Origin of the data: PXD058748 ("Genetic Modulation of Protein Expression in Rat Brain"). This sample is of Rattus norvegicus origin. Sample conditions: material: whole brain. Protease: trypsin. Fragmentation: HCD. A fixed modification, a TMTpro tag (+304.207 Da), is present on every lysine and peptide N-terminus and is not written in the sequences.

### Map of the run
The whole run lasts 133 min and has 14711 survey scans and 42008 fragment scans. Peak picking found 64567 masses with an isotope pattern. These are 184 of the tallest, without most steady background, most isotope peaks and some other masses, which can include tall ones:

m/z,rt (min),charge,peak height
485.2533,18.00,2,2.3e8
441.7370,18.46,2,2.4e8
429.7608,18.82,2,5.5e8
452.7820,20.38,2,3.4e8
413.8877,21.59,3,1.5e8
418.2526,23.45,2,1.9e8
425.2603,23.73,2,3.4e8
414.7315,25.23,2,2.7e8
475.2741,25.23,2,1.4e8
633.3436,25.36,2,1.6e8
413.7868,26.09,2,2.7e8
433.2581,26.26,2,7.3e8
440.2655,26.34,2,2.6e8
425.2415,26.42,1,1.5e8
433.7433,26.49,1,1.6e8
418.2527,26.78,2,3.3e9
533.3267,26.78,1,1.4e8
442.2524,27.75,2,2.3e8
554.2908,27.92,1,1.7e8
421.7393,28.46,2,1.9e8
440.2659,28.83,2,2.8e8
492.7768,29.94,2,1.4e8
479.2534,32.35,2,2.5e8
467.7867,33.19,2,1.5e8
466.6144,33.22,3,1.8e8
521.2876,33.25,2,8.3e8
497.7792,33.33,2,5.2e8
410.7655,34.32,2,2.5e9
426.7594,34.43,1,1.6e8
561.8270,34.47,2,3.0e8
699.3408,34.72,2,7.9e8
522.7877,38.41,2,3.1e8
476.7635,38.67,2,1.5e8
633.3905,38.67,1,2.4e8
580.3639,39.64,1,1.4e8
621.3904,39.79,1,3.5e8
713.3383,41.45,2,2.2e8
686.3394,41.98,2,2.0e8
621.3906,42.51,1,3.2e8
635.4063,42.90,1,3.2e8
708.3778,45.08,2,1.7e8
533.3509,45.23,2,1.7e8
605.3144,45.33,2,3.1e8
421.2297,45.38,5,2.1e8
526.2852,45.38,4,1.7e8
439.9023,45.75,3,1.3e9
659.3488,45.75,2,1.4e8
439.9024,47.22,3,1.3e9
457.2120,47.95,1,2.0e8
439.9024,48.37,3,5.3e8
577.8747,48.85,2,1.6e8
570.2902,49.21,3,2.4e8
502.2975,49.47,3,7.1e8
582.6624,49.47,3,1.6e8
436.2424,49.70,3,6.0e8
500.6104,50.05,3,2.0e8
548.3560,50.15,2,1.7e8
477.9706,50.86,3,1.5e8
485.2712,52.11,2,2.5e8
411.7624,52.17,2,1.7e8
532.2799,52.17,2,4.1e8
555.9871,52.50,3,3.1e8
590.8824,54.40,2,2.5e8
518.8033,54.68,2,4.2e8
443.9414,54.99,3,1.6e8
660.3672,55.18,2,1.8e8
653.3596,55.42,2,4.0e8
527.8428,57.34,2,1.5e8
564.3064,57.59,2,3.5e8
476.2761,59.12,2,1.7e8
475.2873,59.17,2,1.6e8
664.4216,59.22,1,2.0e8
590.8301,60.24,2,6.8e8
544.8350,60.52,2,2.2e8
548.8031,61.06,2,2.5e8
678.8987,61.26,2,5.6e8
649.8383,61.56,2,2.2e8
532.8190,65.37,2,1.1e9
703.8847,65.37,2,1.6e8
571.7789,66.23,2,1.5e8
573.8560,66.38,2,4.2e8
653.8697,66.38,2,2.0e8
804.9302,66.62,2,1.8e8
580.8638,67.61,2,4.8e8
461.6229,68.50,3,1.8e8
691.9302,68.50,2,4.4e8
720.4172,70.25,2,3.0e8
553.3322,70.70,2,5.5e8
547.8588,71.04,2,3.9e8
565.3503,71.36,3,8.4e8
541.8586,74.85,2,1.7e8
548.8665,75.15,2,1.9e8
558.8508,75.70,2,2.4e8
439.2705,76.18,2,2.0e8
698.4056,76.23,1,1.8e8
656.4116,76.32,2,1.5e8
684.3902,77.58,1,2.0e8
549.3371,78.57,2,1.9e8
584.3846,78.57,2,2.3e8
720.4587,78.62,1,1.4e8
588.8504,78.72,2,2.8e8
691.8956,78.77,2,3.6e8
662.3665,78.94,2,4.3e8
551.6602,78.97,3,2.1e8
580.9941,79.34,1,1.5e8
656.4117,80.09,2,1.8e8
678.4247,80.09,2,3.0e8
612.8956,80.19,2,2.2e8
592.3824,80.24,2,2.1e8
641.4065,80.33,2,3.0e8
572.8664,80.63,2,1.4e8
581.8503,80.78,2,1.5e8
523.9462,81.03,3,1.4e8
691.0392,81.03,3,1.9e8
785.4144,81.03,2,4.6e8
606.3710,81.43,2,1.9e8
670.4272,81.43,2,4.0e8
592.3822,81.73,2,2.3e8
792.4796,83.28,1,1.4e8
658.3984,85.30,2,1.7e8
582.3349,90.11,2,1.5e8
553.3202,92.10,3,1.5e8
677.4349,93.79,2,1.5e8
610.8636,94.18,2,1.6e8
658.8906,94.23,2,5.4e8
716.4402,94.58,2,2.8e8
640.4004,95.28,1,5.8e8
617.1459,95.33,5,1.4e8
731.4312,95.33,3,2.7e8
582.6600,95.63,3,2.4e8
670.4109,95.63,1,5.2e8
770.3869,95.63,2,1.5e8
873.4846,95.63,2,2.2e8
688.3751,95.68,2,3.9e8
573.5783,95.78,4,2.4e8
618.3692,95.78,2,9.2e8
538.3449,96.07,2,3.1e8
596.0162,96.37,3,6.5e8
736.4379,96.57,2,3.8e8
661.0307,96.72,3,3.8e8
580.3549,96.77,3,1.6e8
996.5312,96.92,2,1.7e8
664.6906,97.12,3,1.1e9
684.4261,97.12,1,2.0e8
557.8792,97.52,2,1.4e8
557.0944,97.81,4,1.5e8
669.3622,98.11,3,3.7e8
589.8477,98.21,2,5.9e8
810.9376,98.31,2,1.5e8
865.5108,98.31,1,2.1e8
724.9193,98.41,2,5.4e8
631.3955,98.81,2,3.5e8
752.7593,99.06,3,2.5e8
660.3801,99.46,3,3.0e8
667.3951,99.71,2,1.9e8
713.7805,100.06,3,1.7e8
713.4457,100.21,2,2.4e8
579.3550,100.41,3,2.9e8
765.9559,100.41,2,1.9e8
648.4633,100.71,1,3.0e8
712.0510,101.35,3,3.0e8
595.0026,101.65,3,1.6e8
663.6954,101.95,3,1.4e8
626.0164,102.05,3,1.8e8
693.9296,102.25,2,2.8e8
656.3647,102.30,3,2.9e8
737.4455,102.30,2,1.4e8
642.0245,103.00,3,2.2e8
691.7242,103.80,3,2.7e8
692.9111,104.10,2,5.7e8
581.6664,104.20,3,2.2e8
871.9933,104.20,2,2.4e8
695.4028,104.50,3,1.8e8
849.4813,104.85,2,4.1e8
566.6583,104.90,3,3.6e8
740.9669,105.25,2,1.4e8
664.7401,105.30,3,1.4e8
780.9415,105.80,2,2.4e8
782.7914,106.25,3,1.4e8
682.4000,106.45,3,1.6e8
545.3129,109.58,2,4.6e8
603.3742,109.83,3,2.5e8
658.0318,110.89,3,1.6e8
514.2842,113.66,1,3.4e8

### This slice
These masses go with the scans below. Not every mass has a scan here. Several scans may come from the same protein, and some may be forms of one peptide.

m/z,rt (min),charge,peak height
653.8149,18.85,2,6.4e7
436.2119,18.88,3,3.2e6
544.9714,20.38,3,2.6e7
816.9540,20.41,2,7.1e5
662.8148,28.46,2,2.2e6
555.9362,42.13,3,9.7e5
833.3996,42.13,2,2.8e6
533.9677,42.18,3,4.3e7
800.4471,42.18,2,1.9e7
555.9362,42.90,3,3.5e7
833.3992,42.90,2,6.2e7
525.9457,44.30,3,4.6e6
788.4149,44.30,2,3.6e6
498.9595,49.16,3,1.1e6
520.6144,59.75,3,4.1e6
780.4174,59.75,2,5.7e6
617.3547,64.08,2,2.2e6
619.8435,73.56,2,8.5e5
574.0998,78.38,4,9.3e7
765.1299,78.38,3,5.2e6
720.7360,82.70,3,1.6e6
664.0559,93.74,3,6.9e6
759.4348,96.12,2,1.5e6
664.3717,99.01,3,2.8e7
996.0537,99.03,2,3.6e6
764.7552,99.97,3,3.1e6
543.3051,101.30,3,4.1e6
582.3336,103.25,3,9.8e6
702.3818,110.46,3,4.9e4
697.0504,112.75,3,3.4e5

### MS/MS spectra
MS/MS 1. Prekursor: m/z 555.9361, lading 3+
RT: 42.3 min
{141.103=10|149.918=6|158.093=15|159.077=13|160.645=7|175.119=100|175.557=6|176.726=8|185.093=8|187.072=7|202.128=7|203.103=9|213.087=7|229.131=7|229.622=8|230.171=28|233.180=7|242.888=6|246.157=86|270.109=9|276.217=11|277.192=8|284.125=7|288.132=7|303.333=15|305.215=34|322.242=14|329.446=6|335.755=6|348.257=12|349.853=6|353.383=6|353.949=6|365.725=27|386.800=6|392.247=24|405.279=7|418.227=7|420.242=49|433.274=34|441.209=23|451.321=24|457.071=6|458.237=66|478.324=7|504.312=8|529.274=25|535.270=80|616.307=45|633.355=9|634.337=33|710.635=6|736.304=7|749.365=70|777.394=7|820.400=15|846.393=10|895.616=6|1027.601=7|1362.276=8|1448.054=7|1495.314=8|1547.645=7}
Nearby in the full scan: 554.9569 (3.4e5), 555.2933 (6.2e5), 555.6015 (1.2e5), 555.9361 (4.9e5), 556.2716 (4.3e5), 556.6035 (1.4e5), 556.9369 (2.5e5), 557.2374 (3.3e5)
Assignments:
- 175.119: y(1) +R
- 458.237: y(4) +PAD
- 229.622: y(4)(2+)
- 529.274: y(5) +A
- 616.307: y(6) +S
- 846.393: y(8) +TE
- 420.242: b(1) +D
- 535.270: b(2) +D
- 634.337: b(3) +V
- 749.365: b(4) +D
- 820.400: b(5) +A
- 158.093: y(1)-NH3
- 441.209: y(4)-NH3
- 392.247: a(1)
- 159.077: internal SA
- 187.072: internal DA
- 284.125: internal PAD
- 305.215: cleaved tag
ID: DDVDATESAPADR
Estimated probability: 95%
Protein: Erythrocyte membrane protein band 4.1-like 3 (Epb41l3, A6KF70)

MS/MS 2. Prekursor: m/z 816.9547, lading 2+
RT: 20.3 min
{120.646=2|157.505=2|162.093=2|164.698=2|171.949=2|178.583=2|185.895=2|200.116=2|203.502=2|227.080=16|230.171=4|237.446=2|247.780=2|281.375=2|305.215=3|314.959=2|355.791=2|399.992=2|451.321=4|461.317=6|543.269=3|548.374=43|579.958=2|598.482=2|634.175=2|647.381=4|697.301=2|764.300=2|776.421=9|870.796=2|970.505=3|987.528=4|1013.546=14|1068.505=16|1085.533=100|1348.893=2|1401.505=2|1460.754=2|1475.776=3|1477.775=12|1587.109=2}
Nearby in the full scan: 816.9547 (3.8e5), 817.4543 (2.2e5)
Assignments:
- 451.321: y(1) +K
- 548.374: y(2) +P
- 461.317: b(1) +R
- 647.381: b(3) +GE
- 776.421: b(4) +E
- 970.505: b(6) +GH
- 1085.533: b(7) +D
- 543.269: b(7)(2+)
- 1068.505: b(7)-NH3
- 305.215: cleaved tag
ID: RGEEGHDPK
Estimated probability: 98%
Protein: Heterogeneous nuclear ribonucleoprotein A3 (Hnrnpa3, Q6URK4)

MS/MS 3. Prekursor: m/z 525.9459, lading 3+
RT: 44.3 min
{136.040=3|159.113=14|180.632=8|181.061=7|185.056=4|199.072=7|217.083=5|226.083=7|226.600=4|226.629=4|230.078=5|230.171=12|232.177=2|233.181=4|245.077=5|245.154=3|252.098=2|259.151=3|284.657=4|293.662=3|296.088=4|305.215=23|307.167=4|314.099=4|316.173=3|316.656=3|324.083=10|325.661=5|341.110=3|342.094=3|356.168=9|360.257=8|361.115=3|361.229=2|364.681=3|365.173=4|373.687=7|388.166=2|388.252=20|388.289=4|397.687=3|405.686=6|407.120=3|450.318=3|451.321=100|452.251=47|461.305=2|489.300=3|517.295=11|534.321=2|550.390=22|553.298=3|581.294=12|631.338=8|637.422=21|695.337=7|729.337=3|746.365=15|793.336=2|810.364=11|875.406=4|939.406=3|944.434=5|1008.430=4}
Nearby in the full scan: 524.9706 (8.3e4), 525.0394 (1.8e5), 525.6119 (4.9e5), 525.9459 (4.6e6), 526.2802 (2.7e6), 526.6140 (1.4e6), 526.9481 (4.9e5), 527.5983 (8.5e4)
Assignments:
- 451.321: y(1) +K
- 550.390: y(2) +V
- 637.422: y(3) +S
- 452.251: b(1) +M[Oxidation]
- 581.294: b(2) +E
- 695.337: b(3) +N
- 810.364: b(4) +D
- 939.406: b(5) +E
- 517.295: b(2)-CH4SO
- 631.338: b(3)-CH4SO
- 746.365: b(4)-CH4SO
- 793.336: b(4)-NH3
- 875.406: b(5)-CH4SO
- 1008.430: b(6)-H2O
- 553.298: a(2)
- 199.072: internal ES-H2O
- 217.083: internal ES
- 230.078: internal ND
- 245.077: internal DE
- 305.215: cleaved tag
ID: M[Oxidation]ENDESVK
Estimated probability: 99%
Protein: Myelin expression factor 2 (Myef2, A0A0G2K402)

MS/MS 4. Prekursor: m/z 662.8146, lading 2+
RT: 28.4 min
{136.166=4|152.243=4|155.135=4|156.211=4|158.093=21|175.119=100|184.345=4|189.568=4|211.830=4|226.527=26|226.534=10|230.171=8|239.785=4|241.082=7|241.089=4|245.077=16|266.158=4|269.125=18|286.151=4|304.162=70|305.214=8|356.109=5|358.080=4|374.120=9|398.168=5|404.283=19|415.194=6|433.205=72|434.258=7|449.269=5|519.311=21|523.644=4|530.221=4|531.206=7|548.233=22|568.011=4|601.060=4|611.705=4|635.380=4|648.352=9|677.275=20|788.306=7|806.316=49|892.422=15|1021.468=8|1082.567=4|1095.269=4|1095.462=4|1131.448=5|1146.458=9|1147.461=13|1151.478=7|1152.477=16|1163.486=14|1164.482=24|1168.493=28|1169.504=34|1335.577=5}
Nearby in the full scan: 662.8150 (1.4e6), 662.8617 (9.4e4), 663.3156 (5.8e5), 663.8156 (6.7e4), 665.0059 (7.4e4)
Assignments:
- 175.119: y(1) +R
- 304.162: y(2) +E
- 433.205: y(3) +E
- 548.233: y(4) +D
- 677.275: y(5) +E
- 806.316: y(6) +E
- 404.283: b(1) +V
- 519.311: b(2) +D
- 648.352: b(3) +E
- 892.422: b(5) +ED
- 1021.468: b(6) +E
- 158.093: y(1)-NH3
- 286.151: y(2)-H2O
- 415.194: y(3)-H2O
- 530.221: y(4)-H2O
- 531.206: y(4)-NH3
- 788.306: y(6)-H2O
- 245.077: internal DE
- 356.109: internal DEE-H2O
- 374.120: internal DEE
- 305.214: cleaved tag
ID: VDEEDEER
Estimated probability: 99%
Protein: Pre-rRNA-processing protein TSR1 homolog (Tsr1, D3ZEM8)

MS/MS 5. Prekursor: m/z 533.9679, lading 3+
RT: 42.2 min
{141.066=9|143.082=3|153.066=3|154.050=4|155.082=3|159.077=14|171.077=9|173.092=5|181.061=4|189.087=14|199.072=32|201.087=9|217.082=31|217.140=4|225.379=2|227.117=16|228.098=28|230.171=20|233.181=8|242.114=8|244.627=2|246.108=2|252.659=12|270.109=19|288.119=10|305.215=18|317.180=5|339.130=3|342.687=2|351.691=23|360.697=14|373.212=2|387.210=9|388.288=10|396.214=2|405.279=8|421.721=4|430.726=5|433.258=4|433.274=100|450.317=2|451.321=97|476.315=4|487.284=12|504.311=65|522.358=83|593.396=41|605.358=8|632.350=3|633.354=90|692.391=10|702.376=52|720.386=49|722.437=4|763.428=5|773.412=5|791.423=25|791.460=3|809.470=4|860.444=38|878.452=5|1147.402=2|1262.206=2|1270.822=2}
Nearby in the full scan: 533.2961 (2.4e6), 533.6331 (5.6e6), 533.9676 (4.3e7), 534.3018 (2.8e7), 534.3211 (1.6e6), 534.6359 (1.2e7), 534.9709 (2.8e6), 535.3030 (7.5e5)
Assignments:
- 451.321: y(1) +K
- 522.358: y(2) +A
- 593.396: y(3) +A
- 722.437: y(4) +E
- 809.470: y(5) +S
- 433.274: b(1) +Q
- 504.311: b(2) +A
- 633.354: b(3) +E
- 720.386: b(4) +S
- 791.423: b(5) +A
- 878.452: b(6) +S
- 791.460: y(5)-H2O
- 487.284: b(2)-NH3
- 702.376: b(4)-H2O
- 773.412: b(5)-H2O
- 860.444: b(6)-H2O
- 405.279: a(1)
- 476.315: a(2)
- 605.358: a(3)
- 692.391: a(4)
- 763.428: a(5)
- 141.066: internal SA-H2O
- 143.082: internal AA
- 159.077: internal SA
- 173.092: internal AE-CO
- 189.087: internal ES-CO
- 199.072: internal ES-H2O
- 201.087: internal AE
- 217.082: internal ES
- 228.098: internal SAS-H2O
- 246.108: internal SAS
- 270.109: internal AES-H2O
- 288.119: internal AES
- 305.215: cleaved tag
ID: QAESASEAAK
Estimated probability: 99%
Protein: B-cell receptor-associated protein (Bcap31, A0A0G2JXK2)

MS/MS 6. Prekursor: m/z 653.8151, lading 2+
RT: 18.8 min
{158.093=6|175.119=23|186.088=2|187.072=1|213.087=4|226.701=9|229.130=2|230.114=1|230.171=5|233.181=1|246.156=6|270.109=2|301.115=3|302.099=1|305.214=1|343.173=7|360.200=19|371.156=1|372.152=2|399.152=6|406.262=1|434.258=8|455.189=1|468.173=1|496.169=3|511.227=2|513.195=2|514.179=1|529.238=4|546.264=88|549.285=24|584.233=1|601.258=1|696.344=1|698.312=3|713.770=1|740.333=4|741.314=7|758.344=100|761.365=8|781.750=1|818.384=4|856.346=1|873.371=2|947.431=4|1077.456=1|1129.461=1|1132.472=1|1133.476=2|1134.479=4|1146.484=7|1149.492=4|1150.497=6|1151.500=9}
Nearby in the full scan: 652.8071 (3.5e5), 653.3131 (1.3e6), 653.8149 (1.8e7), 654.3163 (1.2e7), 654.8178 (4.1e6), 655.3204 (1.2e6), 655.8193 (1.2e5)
Assignments:
- 175.119: y(1) +R
- 246.156: y(2) +A
- 360.200: y(3) +N
- 546.264: y(5) +GE
- 758.344: y(7) +PD
- 873.371: y(8) +D
- 434.258: b(1) +E
- 549.285: b(2) +D
- 761.365: b(4) +PD
- 818.384: b(5) +G
- 947.431: b(6) +E
- 158.093: y(1)-NH3
- 229.130: y(2)-NH3
- 343.173: y(3)-NH3
- 529.238: y(5)-NH3
- 740.333: y(7)-H2O
- 741.314: y(7)-NH3
- 856.346: y(8)-NH3
- 406.262: a(1)
- 186.088: internal NA
- 187.072: internal GE
- 213.087: internal DP
- 270.109: internal PDG
- 301.115: internal GEN
- 302.099: internal DGE
- 372.152: internal GENA
- 399.152: internal PDGE
- 513.195: internal PDGEN
- 584.233: internal PDGENA
- 305.214: cleaved tag
ID: EDPDGENAR
Estimated probability: 99%
Protein: Myelin expression factor 2 (Myef2, A0A0G2K402)

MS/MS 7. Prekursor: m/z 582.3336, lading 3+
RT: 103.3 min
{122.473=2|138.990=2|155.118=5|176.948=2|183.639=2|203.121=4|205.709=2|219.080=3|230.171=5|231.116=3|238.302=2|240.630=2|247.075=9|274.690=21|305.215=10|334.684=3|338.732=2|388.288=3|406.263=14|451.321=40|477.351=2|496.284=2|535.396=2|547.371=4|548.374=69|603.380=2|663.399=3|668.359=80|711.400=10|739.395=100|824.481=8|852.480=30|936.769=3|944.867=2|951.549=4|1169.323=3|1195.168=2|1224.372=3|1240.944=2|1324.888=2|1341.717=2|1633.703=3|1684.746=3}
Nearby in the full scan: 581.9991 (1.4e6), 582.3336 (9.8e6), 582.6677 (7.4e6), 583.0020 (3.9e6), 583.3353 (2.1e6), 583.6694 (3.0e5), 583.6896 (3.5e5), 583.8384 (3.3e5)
Assignments:
- 451.321: y(1) +K
- 548.374: y(2) +P
- 274.690: y(2)(2+)
- 663.399: y(3) +D
- 406.263: b(1) +T
- 668.359: b(3) +FD
- 739.395: b(4) +A
- 852.480: b(5) +I
- 951.549: b(6) +V
- 711.400: a(4)
- 824.481: a(5)
- 203.121: internal VM-CO
- 219.080: internal MD-CO
- 231.116: internal VM
- 247.075: internal MD
- 305.215: cleaved tag
ID: TFDAIVMDPK
Estimated probability: 99%
Protein: Protein disulfide-isomerase A4 (Pdia4, A6K0C9)

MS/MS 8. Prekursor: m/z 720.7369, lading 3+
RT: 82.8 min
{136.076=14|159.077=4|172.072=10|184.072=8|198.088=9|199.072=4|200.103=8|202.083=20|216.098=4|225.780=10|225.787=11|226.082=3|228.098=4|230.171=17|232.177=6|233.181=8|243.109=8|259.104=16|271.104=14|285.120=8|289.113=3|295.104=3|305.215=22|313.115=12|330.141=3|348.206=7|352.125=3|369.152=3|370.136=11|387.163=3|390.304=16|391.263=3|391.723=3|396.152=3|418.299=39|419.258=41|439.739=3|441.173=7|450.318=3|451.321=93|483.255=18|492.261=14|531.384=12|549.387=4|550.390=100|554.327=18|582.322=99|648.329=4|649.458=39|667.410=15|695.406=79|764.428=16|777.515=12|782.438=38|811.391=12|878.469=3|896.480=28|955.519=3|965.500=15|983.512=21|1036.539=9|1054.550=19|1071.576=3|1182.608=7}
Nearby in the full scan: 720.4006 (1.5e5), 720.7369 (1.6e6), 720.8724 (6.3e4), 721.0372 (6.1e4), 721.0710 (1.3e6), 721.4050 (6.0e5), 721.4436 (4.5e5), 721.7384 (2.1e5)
Assignments:
- 451.321: y(1) +K
- 550.390: y(2) +V
- 649.458: y(3) +V
- 777.515: y(5) +GA
- 419.258: b(1) +N
- 582.322: b(2) +Y
- 695.406: b(3) +I
- 782.438: b(4) +S
- 896.480: b(5) +N
- 983.512: b(6) +S
- 1054.550: b(7) +A
- 1182.608: b(8) +Q
- 764.428: b(4)-H2O
- 878.469: b(5)-H2O
- 965.500: b(6)-H2O
- 1036.539: b(7)-H2O
- 391.263: a(1)
- 554.327: a(2)
- 667.410: a(3)
- 955.519: a(6)
- 159.077: internal SA
- 172.072: internal NG
- 184.072: internal SN-H2O
- 198.088: internal QS-H2O
- 200.103: internal AQ
- 202.083: internal SN
- 216.098: internal QS
- 243.109: internal NGA
- 259.104: internal SNG
- 271.104: internal SNS-H2O
- 289.113: internal SNS
- 330.141: internal QSN
- 387.163: internal QSNG
- 136.076: Y immonium
- 305.215: cleaved tag
ID: NYISNSAQSNGAVVK
Estimated probability: 99%
Protein: Neurexin-1 (Nrxn1, Q63372) (or a close relative)

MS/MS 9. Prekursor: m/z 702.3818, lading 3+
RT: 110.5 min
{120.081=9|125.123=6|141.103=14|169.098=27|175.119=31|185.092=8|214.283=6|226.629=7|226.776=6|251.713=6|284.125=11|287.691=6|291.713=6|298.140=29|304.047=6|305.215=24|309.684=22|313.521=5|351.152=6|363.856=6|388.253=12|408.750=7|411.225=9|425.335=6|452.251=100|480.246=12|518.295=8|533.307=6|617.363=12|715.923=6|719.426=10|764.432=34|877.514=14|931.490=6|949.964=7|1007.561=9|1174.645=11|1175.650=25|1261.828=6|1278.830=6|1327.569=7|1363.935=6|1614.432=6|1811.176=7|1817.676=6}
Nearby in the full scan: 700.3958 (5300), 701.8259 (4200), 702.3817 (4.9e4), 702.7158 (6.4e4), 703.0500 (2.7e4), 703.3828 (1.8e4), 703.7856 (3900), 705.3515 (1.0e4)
Assignments:
- 175.119: y(1) +R
- 518.295: y(4) +LTE
- 617.363: y(5) +V
- 764.432: y(6) +F
- 877.514: y(7) +L
- 1174.645: y(10) +PAE
- 452.251: b(1) +M[Oxidation]
- 931.490: b(6)
- 284.125: internal DPA
- 298.140: internal PAE
- 411.225: internal PAEL
- 480.246: internal PPAVD
- 120.081: F immonium
- 305.215: cleaved tag
ID: M[Oxidation]PPAVDPAELFVLTER
Estimated probability: 90%
Protein: Small ribosomal subunit protein mS26 (Mrps26, Q9EPJ3)

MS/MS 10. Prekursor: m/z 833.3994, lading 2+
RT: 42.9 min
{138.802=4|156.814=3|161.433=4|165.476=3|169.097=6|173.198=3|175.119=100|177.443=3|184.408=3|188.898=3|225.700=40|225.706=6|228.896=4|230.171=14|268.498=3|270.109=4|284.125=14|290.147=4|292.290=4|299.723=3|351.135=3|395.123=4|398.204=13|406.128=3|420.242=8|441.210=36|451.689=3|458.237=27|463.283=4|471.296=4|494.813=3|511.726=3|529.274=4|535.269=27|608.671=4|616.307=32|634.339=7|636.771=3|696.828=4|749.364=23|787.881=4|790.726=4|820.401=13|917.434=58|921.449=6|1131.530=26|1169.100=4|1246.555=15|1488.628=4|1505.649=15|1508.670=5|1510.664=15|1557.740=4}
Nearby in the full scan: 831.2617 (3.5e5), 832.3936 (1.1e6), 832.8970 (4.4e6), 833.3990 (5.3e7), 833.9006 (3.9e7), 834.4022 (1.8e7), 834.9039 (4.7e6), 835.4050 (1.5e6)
Same neutral mass as scan 1, in a different charge state. Recurring here: that scan's b(2), b(3), b(4), b(5), y(1), y(4), y(5) and y(6).
Assignments:
- 175.119: y(1) +R
- 290.147: y(2) +D
- 458.237: y(4) +PA
- 529.274: y(5) +A
- 616.307: y(6) +S
- 917.434: y(9) +ATE
- 1131.530: y(11) +VD
- 1246.555: y(12) +D
- 420.242: b(1) +D
- 535.269: b(2) +D
- 634.339: b(3) +V
- 749.364: b(4) +D
- 820.401: b(5) +A
- 921.449: b(6) +T
- 441.210: y(4)-NH3
- 169.097: internal AP
- 284.125: internal PAD
ID: DDVDATESAPADR
Estimated probability: 99%
Protein: Erythrocyte membrane protein band 4.1-like 3 (Epb41l3, A6KF70)

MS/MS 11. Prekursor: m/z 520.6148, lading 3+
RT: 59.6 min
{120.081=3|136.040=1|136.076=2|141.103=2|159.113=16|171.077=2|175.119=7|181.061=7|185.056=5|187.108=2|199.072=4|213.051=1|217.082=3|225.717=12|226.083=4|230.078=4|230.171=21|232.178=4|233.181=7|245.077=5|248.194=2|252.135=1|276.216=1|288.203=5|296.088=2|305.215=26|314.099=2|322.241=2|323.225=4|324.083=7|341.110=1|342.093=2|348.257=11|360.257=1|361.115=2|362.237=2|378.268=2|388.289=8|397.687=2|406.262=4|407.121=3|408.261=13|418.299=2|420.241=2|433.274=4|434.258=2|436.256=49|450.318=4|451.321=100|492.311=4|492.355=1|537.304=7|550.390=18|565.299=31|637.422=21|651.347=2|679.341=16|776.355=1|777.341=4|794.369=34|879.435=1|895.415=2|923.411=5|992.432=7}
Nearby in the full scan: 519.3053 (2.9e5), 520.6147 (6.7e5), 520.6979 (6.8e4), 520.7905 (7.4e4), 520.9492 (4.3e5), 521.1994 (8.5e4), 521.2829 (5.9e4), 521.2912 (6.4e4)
Relative to scan 3, this peptide measures about 15.99 Da lighter. The peaks in common include that scan's y(1), y(2) and y(3). Moved by the same mass: that scan's b(1) to 436.256, b(2) to 565.299, b(3) to 679.341, b(4) to 794.369, b(5) to 923.411.
Assignments:
- 451.321: y(1) +K
- 550.390: y(2) +V
- 637.422: y(3) +S
- 436.256: b(1) +M
- 565.299: b(2) +E
- 679.341: b(3) +N
- 794.369: b(4) +D
- 923.411: b(5) +E
- 776.355: b(4)-H2O
- 777.341: b(4)-NH3
- 992.432: b(6)-H2O
- 408.261: a(1)
- 537.304: a(2)
- 651.347: a(3)
- 895.415: a(5)
- 159.113: internal SV-CO
- 187.108: internal SV
- 199.072: internal ES-H2O
- 217.082: internal ES
- 230.078: internal ND
- 245.077: internal DE
- 305.215: cleaved tag
ID: MENDESVK
Estimated probability: 99%
Protein: Myelin expression factor 2 (Myef2, A0A0G2K402)

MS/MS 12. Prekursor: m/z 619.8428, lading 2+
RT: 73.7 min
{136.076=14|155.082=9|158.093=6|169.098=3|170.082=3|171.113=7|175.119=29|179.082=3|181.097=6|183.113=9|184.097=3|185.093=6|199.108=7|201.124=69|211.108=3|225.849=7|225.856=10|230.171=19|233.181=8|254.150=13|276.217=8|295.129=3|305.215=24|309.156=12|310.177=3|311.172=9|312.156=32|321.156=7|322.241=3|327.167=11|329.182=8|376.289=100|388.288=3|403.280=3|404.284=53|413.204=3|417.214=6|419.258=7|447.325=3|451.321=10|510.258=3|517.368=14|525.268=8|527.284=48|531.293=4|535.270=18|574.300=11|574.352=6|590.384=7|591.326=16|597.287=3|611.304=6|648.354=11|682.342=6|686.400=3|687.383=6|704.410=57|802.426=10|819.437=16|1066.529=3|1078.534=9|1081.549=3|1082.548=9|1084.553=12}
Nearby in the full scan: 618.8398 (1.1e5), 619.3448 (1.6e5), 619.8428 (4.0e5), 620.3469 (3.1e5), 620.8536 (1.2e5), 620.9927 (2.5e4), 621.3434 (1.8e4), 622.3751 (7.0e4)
Assignments:
- 175.119: y(1) +R
- 591.326: y(5)
- 704.410: y(6) +L
- 819.437: y(7) +D
- 535.270: b(2) +DD
- 648.354: b(3) +L
- 802.426: b(5) +PG
- 158.093: y(1)-NH3
- 321.156: y(2)-NH3
- 574.300: y(5)-NH3
- 687.383: y(6)-NH3
- 254.150: internal PGV
- 417.214: internal PGVY
- 136.076: Y immonium
- 305.215: cleaved tag
ID: DDLPGVYR
Estimated probability: 98%
Protein: SKI3 subunit of superkiller complex (Skic3, D3ZL50)

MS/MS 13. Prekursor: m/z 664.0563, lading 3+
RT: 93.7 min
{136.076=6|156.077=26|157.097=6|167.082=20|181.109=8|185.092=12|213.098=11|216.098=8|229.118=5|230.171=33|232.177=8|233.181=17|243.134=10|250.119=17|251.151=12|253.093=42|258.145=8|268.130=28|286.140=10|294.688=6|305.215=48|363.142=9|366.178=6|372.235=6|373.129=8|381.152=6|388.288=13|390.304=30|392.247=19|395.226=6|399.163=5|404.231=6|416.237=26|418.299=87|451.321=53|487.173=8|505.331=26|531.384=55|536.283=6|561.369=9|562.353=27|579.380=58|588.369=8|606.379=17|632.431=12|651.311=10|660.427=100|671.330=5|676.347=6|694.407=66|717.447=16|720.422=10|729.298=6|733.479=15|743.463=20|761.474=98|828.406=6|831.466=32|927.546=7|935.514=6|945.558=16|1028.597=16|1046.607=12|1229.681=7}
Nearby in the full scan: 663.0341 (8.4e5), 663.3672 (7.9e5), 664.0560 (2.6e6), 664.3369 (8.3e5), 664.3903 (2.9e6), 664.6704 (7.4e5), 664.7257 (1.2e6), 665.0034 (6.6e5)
Assignments:
- 451.321: y(1) +K
- 579.380: y(2) +Q
- 694.407: y(3) +D
- 831.466: y(4) +H
- 416.237: y(4)(2+)
- 1229.681: y(8)
- 418.299: b(1) +L
- 531.384: b(2) +L
- 660.427: b(3) +E
- 761.474: b(4) +T
- 945.558: b(6) +PS
- 1046.607: b(7) +T
- 561.369: y(2)-H2O
- 562.353: y(2)-NH3
- 743.463: b(4)-H2O
- 927.546: b(6)-H2O
- 1028.597: b(7)-H2O
- 390.304: a(1)
- 632.431: a(3)
- 733.479: a(4)
- 157.097: internal PS-CO
- 167.082: internal PS-H2O
- 185.092: internal PS
- 243.134: internal LE
- 251.151: internal LH
- 253.093: internal HD
- 268.130: internal TPS-H2O
- 286.140: internal TPS
- 366.178: internal LHD
- 381.152: internal HDQ
- 536.283: internal PSTLH
- 651.311: internal PSTLHD
- 305.215: cleaved tag
ID: LLETPSTLHDQK
Estimated probability: 99%
Protein: Exocyst complex component 2 (Exoc2, O54921)

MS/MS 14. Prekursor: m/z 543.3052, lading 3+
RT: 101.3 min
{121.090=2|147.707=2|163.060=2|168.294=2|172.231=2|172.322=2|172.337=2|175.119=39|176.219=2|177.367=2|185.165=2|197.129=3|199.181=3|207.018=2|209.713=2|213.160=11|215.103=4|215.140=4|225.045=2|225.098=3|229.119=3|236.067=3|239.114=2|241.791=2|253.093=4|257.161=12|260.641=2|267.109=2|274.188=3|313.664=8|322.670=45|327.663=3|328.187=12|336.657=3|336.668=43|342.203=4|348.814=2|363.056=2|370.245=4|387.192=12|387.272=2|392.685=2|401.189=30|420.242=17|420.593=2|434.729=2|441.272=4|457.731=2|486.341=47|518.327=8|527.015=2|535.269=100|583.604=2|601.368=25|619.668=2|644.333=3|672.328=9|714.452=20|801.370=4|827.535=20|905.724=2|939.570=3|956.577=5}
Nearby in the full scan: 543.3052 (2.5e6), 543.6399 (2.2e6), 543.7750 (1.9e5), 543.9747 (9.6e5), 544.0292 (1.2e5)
Assignments:
- 175.119: y(1) +R
- 274.188: y(2) +V
- 387.272: y(3) +L
- 486.341: y(4) +V
- 601.368: y(5) +D
- 714.452: y(6) +I
- 827.535: y(7) +L
- 956.577: y(8) +E
- 420.242: b(1) +D
- 535.269: b(2) +D
- 672.328: b(3) +H
- 336.668: b(3)(2+)
- 801.370: b(4) +E
- 401.189: b(4)(2+)
- 457.731: b(5)(2+) +L
- 257.161: y(2)-NH3
- 370.245: y(3)-NH3
- 327.663: b(3)-H2O(2+)
- 644.333: a(3)
- 185.165: internal VL-CO
- 213.160: internal VL
- 215.103: internal DV
- 225.098: internal DH-CO
- 229.119: internal ID
- 239.114: internal HE-CO
- 253.093: internal DH
- 267.109: internal HE
- 328.187: internal IDV
- 342.203: internal LID
- 441.272: internal LIDV
ID: DDHELIDVLVR
Estimated probability: 99%
Protein: SKI3 subunit of superkiller complex (Skic3, D3ZL50)

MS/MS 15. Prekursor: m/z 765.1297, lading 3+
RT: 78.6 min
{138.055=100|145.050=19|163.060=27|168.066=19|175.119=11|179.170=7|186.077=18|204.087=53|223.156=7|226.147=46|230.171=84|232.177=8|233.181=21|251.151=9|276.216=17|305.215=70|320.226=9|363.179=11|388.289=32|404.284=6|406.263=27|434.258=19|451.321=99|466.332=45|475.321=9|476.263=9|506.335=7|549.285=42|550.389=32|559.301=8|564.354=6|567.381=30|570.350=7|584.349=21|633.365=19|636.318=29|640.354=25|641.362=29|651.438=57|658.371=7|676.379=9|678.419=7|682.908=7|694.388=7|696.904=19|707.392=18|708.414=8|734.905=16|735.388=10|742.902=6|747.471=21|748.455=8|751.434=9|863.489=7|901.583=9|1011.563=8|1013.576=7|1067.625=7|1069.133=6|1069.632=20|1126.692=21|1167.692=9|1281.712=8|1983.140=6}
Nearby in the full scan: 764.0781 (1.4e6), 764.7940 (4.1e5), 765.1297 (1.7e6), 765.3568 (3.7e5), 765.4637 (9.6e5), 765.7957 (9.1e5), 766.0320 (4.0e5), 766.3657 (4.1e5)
Assignments:
- 451.321: y(1) +K
- 550.389: y(2) +V
- 651.438: y(3) +T
- 901.583: y(5) +HL
- 1126.692: y(8) +PGA
- 434.258: b(1) +E
- 549.285: b(2) +D
- 636.318: b(3) +S
- 735.388: b(4) +V
- 1167.692: b(5) +K
- 584.349: b(5)(2+)
- 696.904: b(8)(2+) +PGA
- 863.489: b(11)-H2O(2+)
- 406.263: a(1)
- 707.392: a(4)
- 363.179: internal PGAH
- 476.263: internal PGAHL
- 305.215: cleaved tag
ID: EDSVKPGAHLTVK
Estimated probability: 99%
Protein: Heterogeneous nuclear ribonucleoprotein A3 (Hnrnpa3, Q6URK4)

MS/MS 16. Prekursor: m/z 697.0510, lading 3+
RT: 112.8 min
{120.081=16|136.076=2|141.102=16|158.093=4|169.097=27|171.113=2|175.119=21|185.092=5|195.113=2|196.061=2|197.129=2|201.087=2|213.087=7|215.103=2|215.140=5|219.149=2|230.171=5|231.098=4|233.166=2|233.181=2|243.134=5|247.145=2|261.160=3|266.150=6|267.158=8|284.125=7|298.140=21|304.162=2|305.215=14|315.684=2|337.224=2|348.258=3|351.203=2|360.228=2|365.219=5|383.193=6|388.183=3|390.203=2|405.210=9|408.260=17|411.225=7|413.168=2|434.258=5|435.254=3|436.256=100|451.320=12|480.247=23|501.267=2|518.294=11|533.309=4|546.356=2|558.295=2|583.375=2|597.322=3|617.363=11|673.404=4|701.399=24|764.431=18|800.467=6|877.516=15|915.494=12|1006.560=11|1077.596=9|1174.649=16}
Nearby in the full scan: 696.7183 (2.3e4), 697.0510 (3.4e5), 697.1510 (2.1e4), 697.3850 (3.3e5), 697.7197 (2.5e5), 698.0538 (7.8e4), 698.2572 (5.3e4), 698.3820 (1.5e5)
Compared with scan 9, the neutral mass is about 15.99 Da lighter. Shared peaks include scan 9's y(1), y(4), y(5), y(6), y(7) and y(10). Shifted by that mass: scan 9's b(1) to 436.256, b(6) to 915.494.
Assignments:
- 175.119: y(1) +R
- 304.162: y(2) +E
- 405.210: y(3) +T
- 518.294: y(4) +L
- 617.363: y(5) +V
- 764.431: y(6) +F
- 877.516: y(7) +L
- 1006.560: y(8) +E
- 1077.596: y(9) +A
- 1174.649: y(10) +P
- 436.256: b(1) +M
- 533.309: b(2) +P
- 701.399: b(4) +PA
- 800.467: b(5) +V
- 915.494: b(6) +D
- 158.093: y(1)-NH3
- 388.183: y(3)-NH3
- 501.267: y(4)-NH3
- 408.260: a(1)
- 673.404: a(4)
- 141.102: internal PA-CO
- 169.097: internal PA
- 171.113: internal AV
- 185.092: internal DP-CO
- 195.113: internal PP
- 197.129: internal LT-H2O
- 201.087: internal AE
- 213.087: internal DP
- 215.103: internal VD
- 215.140: internal LT
- 219.149: internal FV-CO
- 231.098: internal TE
- 233.166: internal LF-CO
- 243.134: internal EL
- 247.145: internal FV
- 261.160: internal LF
- 266.150: internal PPA
- 284.125: internal DPA
- 298.140: internal PAE
- 360.228: internal LFV
- 365.219: internal PPAV
- 383.193: internal PAVD
- 390.203: internal ELF
- 411.225: internal PAEL
- 413.168: internal DPAE
- 480.247: internal PPAVD
- 558.295: internal PAELF
- 120.081: F immonium
- 305.215: cleaved tag
ID: MPPAVDPAELFVLTER
Estimated probability: 99%
Protein: Small ribosomal subunit protein mS26 (Mrps26, Q9EPJ3)

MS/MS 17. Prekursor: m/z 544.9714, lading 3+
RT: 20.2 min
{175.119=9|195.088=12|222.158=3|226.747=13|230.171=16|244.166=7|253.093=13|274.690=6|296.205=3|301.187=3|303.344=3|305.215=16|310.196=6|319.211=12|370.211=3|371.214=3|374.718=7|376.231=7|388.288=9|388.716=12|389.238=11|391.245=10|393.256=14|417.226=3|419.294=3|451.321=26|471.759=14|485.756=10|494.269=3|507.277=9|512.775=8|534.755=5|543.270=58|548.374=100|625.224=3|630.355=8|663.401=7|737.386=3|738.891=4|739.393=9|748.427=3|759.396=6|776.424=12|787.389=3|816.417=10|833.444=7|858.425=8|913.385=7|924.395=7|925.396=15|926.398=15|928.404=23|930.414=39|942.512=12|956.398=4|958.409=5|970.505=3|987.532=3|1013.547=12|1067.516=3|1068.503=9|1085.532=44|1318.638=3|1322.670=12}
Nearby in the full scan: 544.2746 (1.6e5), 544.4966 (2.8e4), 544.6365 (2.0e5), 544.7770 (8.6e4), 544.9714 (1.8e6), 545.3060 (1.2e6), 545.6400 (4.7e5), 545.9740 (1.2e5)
Same neutral mass as scan 2, at another charge and at about the same time. Recurring here: scan 2's b(4), b(6), b(7), b(7)(2+), y(1) and y(2).
Assignments:
- 451.321: y(1) +K
- 548.374: y(2) +P
- 274.690: y(2)(2+)
- 663.401: y(3) +D
- 776.424: b(4)
- 388.716: b(4)(2+)
- 833.444: b(5) +G
- 417.226: b(5)(2+)
- 970.505: b(6) +H
- 485.756: b(6)(2+)
- 1085.532: b(7) +D
- 543.270: b(7)(2+)
- 630.355: b(3)-NH3
- 759.396: b(4)-NH3
- 816.417: b(5)-NH3
- 1067.516: b(7)-H2O
- 1068.503: b(7)-NH3
- 534.755: b(7)-NH3(2+)
- 748.427: a(4)
- 942.512: a(6)
- 195.088: internal GH
- 253.093: internal HD
- 305.215: cleaved tag
ID: RGEEGHDPK
Estimated probability: 99%
Protein: Heterogeneous nuclear ribonucleoprotein A3 (Hnrnpa3, Q6URK4)

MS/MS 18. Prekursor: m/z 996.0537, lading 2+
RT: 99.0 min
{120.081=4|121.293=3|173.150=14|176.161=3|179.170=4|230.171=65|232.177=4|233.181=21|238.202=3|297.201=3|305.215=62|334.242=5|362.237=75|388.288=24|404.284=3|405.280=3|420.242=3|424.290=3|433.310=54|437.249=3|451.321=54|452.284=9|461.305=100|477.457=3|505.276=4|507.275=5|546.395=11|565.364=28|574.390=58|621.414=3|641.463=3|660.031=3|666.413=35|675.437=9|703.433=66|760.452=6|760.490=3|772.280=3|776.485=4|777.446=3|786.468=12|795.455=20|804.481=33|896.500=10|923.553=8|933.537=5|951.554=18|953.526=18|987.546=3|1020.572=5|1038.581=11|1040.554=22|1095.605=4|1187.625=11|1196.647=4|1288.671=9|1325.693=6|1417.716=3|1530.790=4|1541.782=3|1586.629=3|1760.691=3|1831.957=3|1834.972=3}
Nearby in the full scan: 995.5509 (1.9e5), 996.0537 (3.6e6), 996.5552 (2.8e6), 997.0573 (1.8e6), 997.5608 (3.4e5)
Assignments:
- 451.321: y(1) +K
- 565.364: y(2) +N
- 666.413: y(3) +T
- 795.455: y(4) +E
- 896.500: y(5) +T
- 953.526: y(6) +G
- 1040.554: y(7) +S
- 1187.625: y(8) +F
- 1288.671: y(9) +T
- 1417.716: y(10) +E
- 1530.790: y(11) +L
- 362.237: b(1) +G
- 461.305: b(2) +V
- 574.390: b(3) +L
- 703.433: b(4) +E
- 804.481: b(5) +T
- 951.554: b(6) +F
- 1038.581: b(7) +S
- 1095.605: b(8) +G
- 1196.647: b(9) +T
- 1325.693: b(10) +E
- 777.446: y(4)-H2O
- 786.468: b(5)-H2O
- 933.537: b(6)-H2O
- 1020.572: b(7)-H2O
- 334.242: a(1)
- 433.310: a(2)
- 546.395: a(3)
- 675.437: a(4)
- 776.485: a(5)
- 923.553: a(6)
- 987.546: precursor-NH3(2+)
- 120.081: F immonium
- 305.215: cleaved tag
ID: GVLETFSGTETNK
Estimated probability: 99%
Protein: GTP:AMP phosphotransferase AK3, mitochondrial (Ak3, P29411)

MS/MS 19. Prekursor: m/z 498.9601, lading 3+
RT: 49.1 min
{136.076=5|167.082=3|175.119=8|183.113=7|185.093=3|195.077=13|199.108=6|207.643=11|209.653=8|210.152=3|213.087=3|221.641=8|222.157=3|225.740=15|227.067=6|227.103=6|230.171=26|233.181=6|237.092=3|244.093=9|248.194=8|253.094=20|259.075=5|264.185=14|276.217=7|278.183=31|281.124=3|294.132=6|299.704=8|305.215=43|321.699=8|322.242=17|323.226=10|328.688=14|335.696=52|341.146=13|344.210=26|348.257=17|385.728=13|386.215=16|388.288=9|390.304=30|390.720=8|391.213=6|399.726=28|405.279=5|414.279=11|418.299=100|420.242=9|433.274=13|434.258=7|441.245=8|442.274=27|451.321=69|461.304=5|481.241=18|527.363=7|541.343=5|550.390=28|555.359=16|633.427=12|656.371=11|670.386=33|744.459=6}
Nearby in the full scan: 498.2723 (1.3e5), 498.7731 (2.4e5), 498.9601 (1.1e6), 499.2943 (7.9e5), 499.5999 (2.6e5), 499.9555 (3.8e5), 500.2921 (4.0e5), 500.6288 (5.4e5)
Assignments:
- 451.321: y(1) +K
- 550.390: y(2) +V
- 418.299: b(1) +L
- 555.359: b(2) +H
- 278.183: b(2)(2+)
- 670.386: b(3) +D
- 335.696: b(3)(2+)
- 399.726: b(4)(2+) +Q
- 633.427: y(3)-CH4SO
- 390.720: b(4)-H2O(2+)
- 391.213: b(4)-NH3(2+)
- 390.304: a(1)
- 527.363: a(2)
- 244.093: internal DQ
- 253.094: internal HD
- 305.215: cleaved tag
ID: LHDQM[Oxidation]VK
Estimated probability: 98%
Protein: Ubiquitin conjugation factor E4 A (Ube4a, Q6P7A2)

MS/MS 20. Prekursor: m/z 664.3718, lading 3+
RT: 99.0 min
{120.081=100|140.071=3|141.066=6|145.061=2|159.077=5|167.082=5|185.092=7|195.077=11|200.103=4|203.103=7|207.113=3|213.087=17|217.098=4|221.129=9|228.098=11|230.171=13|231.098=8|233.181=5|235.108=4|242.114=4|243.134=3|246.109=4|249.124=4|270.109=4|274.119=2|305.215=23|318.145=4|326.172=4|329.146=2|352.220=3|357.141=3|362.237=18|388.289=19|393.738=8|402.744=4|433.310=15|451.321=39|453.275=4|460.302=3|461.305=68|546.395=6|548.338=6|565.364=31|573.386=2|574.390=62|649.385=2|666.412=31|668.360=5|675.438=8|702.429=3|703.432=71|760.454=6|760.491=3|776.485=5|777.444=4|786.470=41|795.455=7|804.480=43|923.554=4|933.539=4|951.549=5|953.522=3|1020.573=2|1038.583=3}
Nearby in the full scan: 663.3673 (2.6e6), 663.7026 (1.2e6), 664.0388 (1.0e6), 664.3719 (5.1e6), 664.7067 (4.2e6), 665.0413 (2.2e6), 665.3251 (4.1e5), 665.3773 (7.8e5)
The same neutral mass as scan 18, at another charge and at about the same time. The peaks in common include scan 18's b(5), b(6), b(7), y(1), y(2), y(3), y(4) and y(6).
Assignments:
- 451.321: y(1) +K
- 565.364: y(2) +N
- 666.412: y(3) +T
- 795.455: y(4) +E
- 953.522: y(6) +GT
- 362.237: b(1) +G
- 461.305: b(2) +V
- 574.390: b(3) +L
- 703.432: b(4) +E
- 804.480: b(5) +T
- 951.549: b(6) +F
- 1038.583: b(7) +S
- 548.338: y(2)-NH3
- 649.385: y(3)-NH3
- 777.444: y(4)-H2O
- 786.470: b(5)-H2O
- 933.539: b(6)-H2O
- 1020.573: b(7)-H2O
- 433.310: a(2)
- 546.395: a(3)
- 675.438: a(4)
- 776.485: a(5)
- 923.554: a(6)
- 141.066: internal GT-H2O
- 145.061: internal SG
- 159.077: internal GT
- 203.103: internal ET-CO
- 207.113: internal FS-CO
- 213.087: internal ET-H2O
- 217.098: internal FS-H2O
- 221.129: internal TF-CO
- 228.098: internal SGT-H2O
- 231.098: internal ET
- 235.108: internal FS
- 243.134: internal LE
- 246.109: internal SGT
- 249.124: internal TF
- 120.081: F immonium
- 305.215: cleaved tag
ID: GVLETFSGTETNK
Estimated probability: 99%
Protein: GTP:AMP phosphotransferase AK3, mitochondrial (Ak3, P29411)

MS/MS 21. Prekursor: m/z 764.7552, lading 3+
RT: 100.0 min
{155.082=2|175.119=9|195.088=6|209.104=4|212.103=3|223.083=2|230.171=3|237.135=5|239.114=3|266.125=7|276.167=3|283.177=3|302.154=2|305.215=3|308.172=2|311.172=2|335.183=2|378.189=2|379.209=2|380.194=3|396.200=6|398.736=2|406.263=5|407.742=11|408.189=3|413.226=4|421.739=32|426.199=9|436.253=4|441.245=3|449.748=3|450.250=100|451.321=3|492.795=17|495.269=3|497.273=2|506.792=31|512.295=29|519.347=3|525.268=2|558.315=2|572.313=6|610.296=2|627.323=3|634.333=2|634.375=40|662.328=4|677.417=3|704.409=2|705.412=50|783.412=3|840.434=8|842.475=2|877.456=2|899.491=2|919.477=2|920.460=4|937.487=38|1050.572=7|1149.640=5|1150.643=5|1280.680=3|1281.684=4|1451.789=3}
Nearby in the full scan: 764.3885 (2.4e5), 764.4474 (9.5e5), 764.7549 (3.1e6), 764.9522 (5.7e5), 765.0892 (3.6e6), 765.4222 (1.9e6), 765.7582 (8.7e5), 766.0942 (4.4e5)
Assignments:
- 175.119: y(1) +R
- 276.167: y(2) +T
- 413.226: y(3) +H
- 512.295: y(4) +V
- 627.323: y(5) +D
- 783.412: y(7) +GV
- 840.434: y(8) +G
- 937.487: y(9) +P
- 1050.572: y(10) +L
- 1149.640: y(11) +V
- 1280.680: y(12) +M
- 406.263: b(1) +T
- 519.347: b(2) +I
- 634.375: b(3) +D
- 705.412: b(4) +A
- 842.475: b(5) +H
- 421.739: b(5)(2+)
- 899.491: b(6) +G
- 450.250: b(6)(2+)
- 506.792: b(7)(2+) +L
- 572.313: b(8)(2+) +M
- 396.200: y(3)-NH3
- 495.269: y(4)-NH3
- 610.296: y(5)-NH3
- 919.477: y(9)-H2O
- 920.460: y(9)-NH3
- 441.245: b(6)-H2O(2+)
- 677.417: a(4)
- 155.082: internal PG
- 195.088: internal HG
- 209.104: internal AH
- 212.103: internal PGG
- 237.135: internal VH
- 239.114: internal HT
- 266.125: internal AHG
- 302.154: internal GLM
- 308.172: internal HGL
- 311.172: internal PGGV
- 379.209: internal AHGL
- 426.199: internal PGGVD
- 525.268: internal PGGVDV
- 305.215: cleaved tag
- 1150.643: y(11) M+1
- 1281.684: y(12) M+1
ID: TIDAHGLMVLPGGVDVHTR
Estimated probability: 99%
Protein: Dihydropyrimidinase-related protein 4 (Dpysl4, Q62951)

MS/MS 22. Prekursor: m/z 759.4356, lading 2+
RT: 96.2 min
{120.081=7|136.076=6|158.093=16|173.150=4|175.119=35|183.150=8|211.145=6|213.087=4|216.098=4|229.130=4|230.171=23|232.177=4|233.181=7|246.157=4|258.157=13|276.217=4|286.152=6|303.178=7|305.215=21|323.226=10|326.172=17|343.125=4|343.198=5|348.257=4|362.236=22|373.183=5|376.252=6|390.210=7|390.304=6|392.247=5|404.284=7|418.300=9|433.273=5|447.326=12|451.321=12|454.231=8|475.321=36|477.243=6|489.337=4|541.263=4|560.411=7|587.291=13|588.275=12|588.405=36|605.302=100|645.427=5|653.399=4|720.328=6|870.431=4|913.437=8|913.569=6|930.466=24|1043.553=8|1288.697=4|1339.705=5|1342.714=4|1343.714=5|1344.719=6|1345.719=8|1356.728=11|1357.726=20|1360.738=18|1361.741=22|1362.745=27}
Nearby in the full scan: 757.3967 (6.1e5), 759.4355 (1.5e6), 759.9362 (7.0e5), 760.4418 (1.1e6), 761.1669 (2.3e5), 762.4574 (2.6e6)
Assignments:
- 175.119: y(1) +R
- 246.157: y(2) +A
- 303.178: y(3) +G
- 390.210: y(4) +S
- 477.243: y(5) +S
- 605.302: y(6) +Q
- 720.328: y(7) +D
- 930.466: y(9) +PL
- 1043.553: y(10) +L
- 362.236: b(1) +G
- 475.321: b(2) +L
- 588.405: b(3) +L
- 913.569: b(6) +PLD
- 158.093: y(1)-NH3
- 229.130: y(2)-NH3
- 286.152: y(3)-NH3
- 373.183: y(4)-NH3
- 587.291: y(6)-H2O
- 588.275: y(6)-NH3
- 913.437: y(9)-NH3
- 447.326: a(2)
- 560.411: a(3)
- 183.150: internal LP-CO
- 211.145: internal LP
- 216.098: internal QS
- 326.172: internal PLD
- 454.231: internal PLDQ
- 541.263: internal PLDQS
- 305.215: cleaved tag
ID: GLLPLDQSSGAR
Estimated probability: 99%
Protein: Type II inositol 1,4,5-trisphosphate 5-phosphatase (Inpp5b, D4A2N2)

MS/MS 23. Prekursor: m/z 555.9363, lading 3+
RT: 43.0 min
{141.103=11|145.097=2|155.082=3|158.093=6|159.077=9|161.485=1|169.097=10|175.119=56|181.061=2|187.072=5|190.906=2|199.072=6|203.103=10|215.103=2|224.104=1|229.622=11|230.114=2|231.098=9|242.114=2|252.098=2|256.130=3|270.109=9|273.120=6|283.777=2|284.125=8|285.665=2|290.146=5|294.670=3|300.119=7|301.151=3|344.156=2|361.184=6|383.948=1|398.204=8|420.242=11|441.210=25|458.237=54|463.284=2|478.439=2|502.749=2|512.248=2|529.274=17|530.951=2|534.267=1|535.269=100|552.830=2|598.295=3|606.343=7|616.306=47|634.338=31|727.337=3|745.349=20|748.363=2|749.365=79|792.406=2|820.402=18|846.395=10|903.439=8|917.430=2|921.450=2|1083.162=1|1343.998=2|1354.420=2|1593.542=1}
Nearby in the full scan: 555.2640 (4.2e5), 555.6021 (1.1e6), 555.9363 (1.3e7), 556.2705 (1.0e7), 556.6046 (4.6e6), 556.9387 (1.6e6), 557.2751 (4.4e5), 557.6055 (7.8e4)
Same precursor as scan 1. The peaks in common include that scan's b(4), b(5), y(1), y(4), y(4)(2+), y(5), y(6) and y(8).
Assignments:
- 175.119: y(1) +R
- 290.146: y(2) +D
- 361.184: y(3) +A
- 458.237: y(4) +P
- 229.622: y(4)(2+)
- 529.274: y(5) +A
- 616.306: y(6) +S
- 745.349: y(7) +E
- 846.395: y(8) +T
- 917.430: y(9) +A
- 420.242: b(1) +D
- 535.269: b(2) +D
- 634.338: b(3) +V
- 749.365: b(4) +D
- 820.402: b(5) +A
- 921.450: b(6) +T
- 158.093: y(1)-NH3
- 273.120: y(2)-NH3
- 344.156: y(3)-NH3
- 441.210: y(4)-NH3
- 512.248: y(5)-NH3
- 598.295: y(6)-H2O
- 727.337: y(7)-H2O
- 903.439: b(6)-H2O
- 606.343: a(3)
- 792.406: a(5)
- 141.103: internal AP-CO
- 159.077: internal SA
- 169.097: internal AP
- 187.072: internal DA
- 203.103: internal TE-CO
- 215.103: internal DV
- 231.098: internal TE
- 256.130: internal SAP
- 284.125: internal PAD
ID: DDVDATESAPADR
Estimated probability: 99%
Protein: Erythrocyte membrane protein band 4.1-like 3 (Epb41l3, A6KF70)

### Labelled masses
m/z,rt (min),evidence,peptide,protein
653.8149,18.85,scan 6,EDPDGENAR,Myef2
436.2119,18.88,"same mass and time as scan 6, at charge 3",EDPDGENAR,Myef2
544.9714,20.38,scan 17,RGEEGHDPK,Hnrnpa3
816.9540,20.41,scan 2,RGEEGHDPK,Hnrnpa3
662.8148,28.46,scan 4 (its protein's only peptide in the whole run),VDEEDEER,Tsr1 (rests on one peptide)
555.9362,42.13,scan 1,DDVDATESAPADR,Epb41l3
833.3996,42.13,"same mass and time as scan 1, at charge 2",DDVDATESAPADR,Epb41l3
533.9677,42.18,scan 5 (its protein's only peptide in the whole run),QAESASEAAK,Bcap31 (rests on one peptide)
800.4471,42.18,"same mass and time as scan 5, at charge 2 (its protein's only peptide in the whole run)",QAESASEAAK,Bcap31 (rests on one peptide)
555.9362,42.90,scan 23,DDVDATESAPADR,Epb41l3
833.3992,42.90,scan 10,DDVDATESAPADR,Epb41l3
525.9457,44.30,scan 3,M[Oxidation]ENDESVK,Myef2
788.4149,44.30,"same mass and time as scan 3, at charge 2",M[Oxidation]ENDESVK,Myef2
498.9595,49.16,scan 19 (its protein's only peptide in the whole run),LHDQM[Oxidation]VK,Ube4a (rests on one peptide)
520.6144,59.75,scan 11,MENDESVK,Myef2
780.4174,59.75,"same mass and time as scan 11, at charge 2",MENDESVK,Myef2
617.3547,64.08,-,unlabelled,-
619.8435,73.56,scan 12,DDLPGVYR,Skic3
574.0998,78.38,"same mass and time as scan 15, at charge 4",EDSVKPGAHLTVK,Hnrnpa3
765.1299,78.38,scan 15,EDSVKPGAHLTVK,Hnrnpa3
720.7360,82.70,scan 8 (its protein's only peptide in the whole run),NYISNSAQSNGAVVK,Nrxn1 (or a close relative) (rests on one peptide)
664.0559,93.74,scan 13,LLETPSTLHDQK,Exoc2
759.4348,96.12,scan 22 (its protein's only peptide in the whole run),GLLPLDQSSGAR,Inpp5b (rests on one peptide)
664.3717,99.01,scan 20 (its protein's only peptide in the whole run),GVLETFSGTETNK,Ak3 (rests on one peptide)
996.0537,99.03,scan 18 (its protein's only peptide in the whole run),GVLETFSGTETNK,Ak3 (rests on one peptide)
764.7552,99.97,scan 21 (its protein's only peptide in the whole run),TIDAHGLMVLPGGVDVHTR,Dpysl4 (rests on one peptide)
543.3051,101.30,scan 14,DDHELIDVLVR,Skic3
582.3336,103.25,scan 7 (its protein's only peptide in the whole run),TFDAIVMDPK,Pdia4 (rests on one peptide)
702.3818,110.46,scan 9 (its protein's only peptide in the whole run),M[Oxidation]PPAVDPAELFVLTER,Mrps26 (rests on one peptide)
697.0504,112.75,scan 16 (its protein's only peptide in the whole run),MPPAVDPAELFVLTER,Mrps26 (rests on one peptide)

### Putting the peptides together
- Scans 2, 15 and 17: 2 peptides of Heterogeneous nuclear ribonucleoprotein A3 (Hnrnpa3, Q6URK4). These scans cover residues 21-29 and 114-126 of its 379 residues.
- Scans 3, 6 and 11: 2 peptides of Myelin expression factor 2 (Myef2, A0A0G2K402). These scans cover residues 45-52 and 166-174 of its 591 residues.
- Scans 12 and 14: 2 peptides of SKI3 subunit of superkiller complex (Skic3, D3ZL50). These scans cover residues 94-101 and 1533-1543 of its 1563 residues.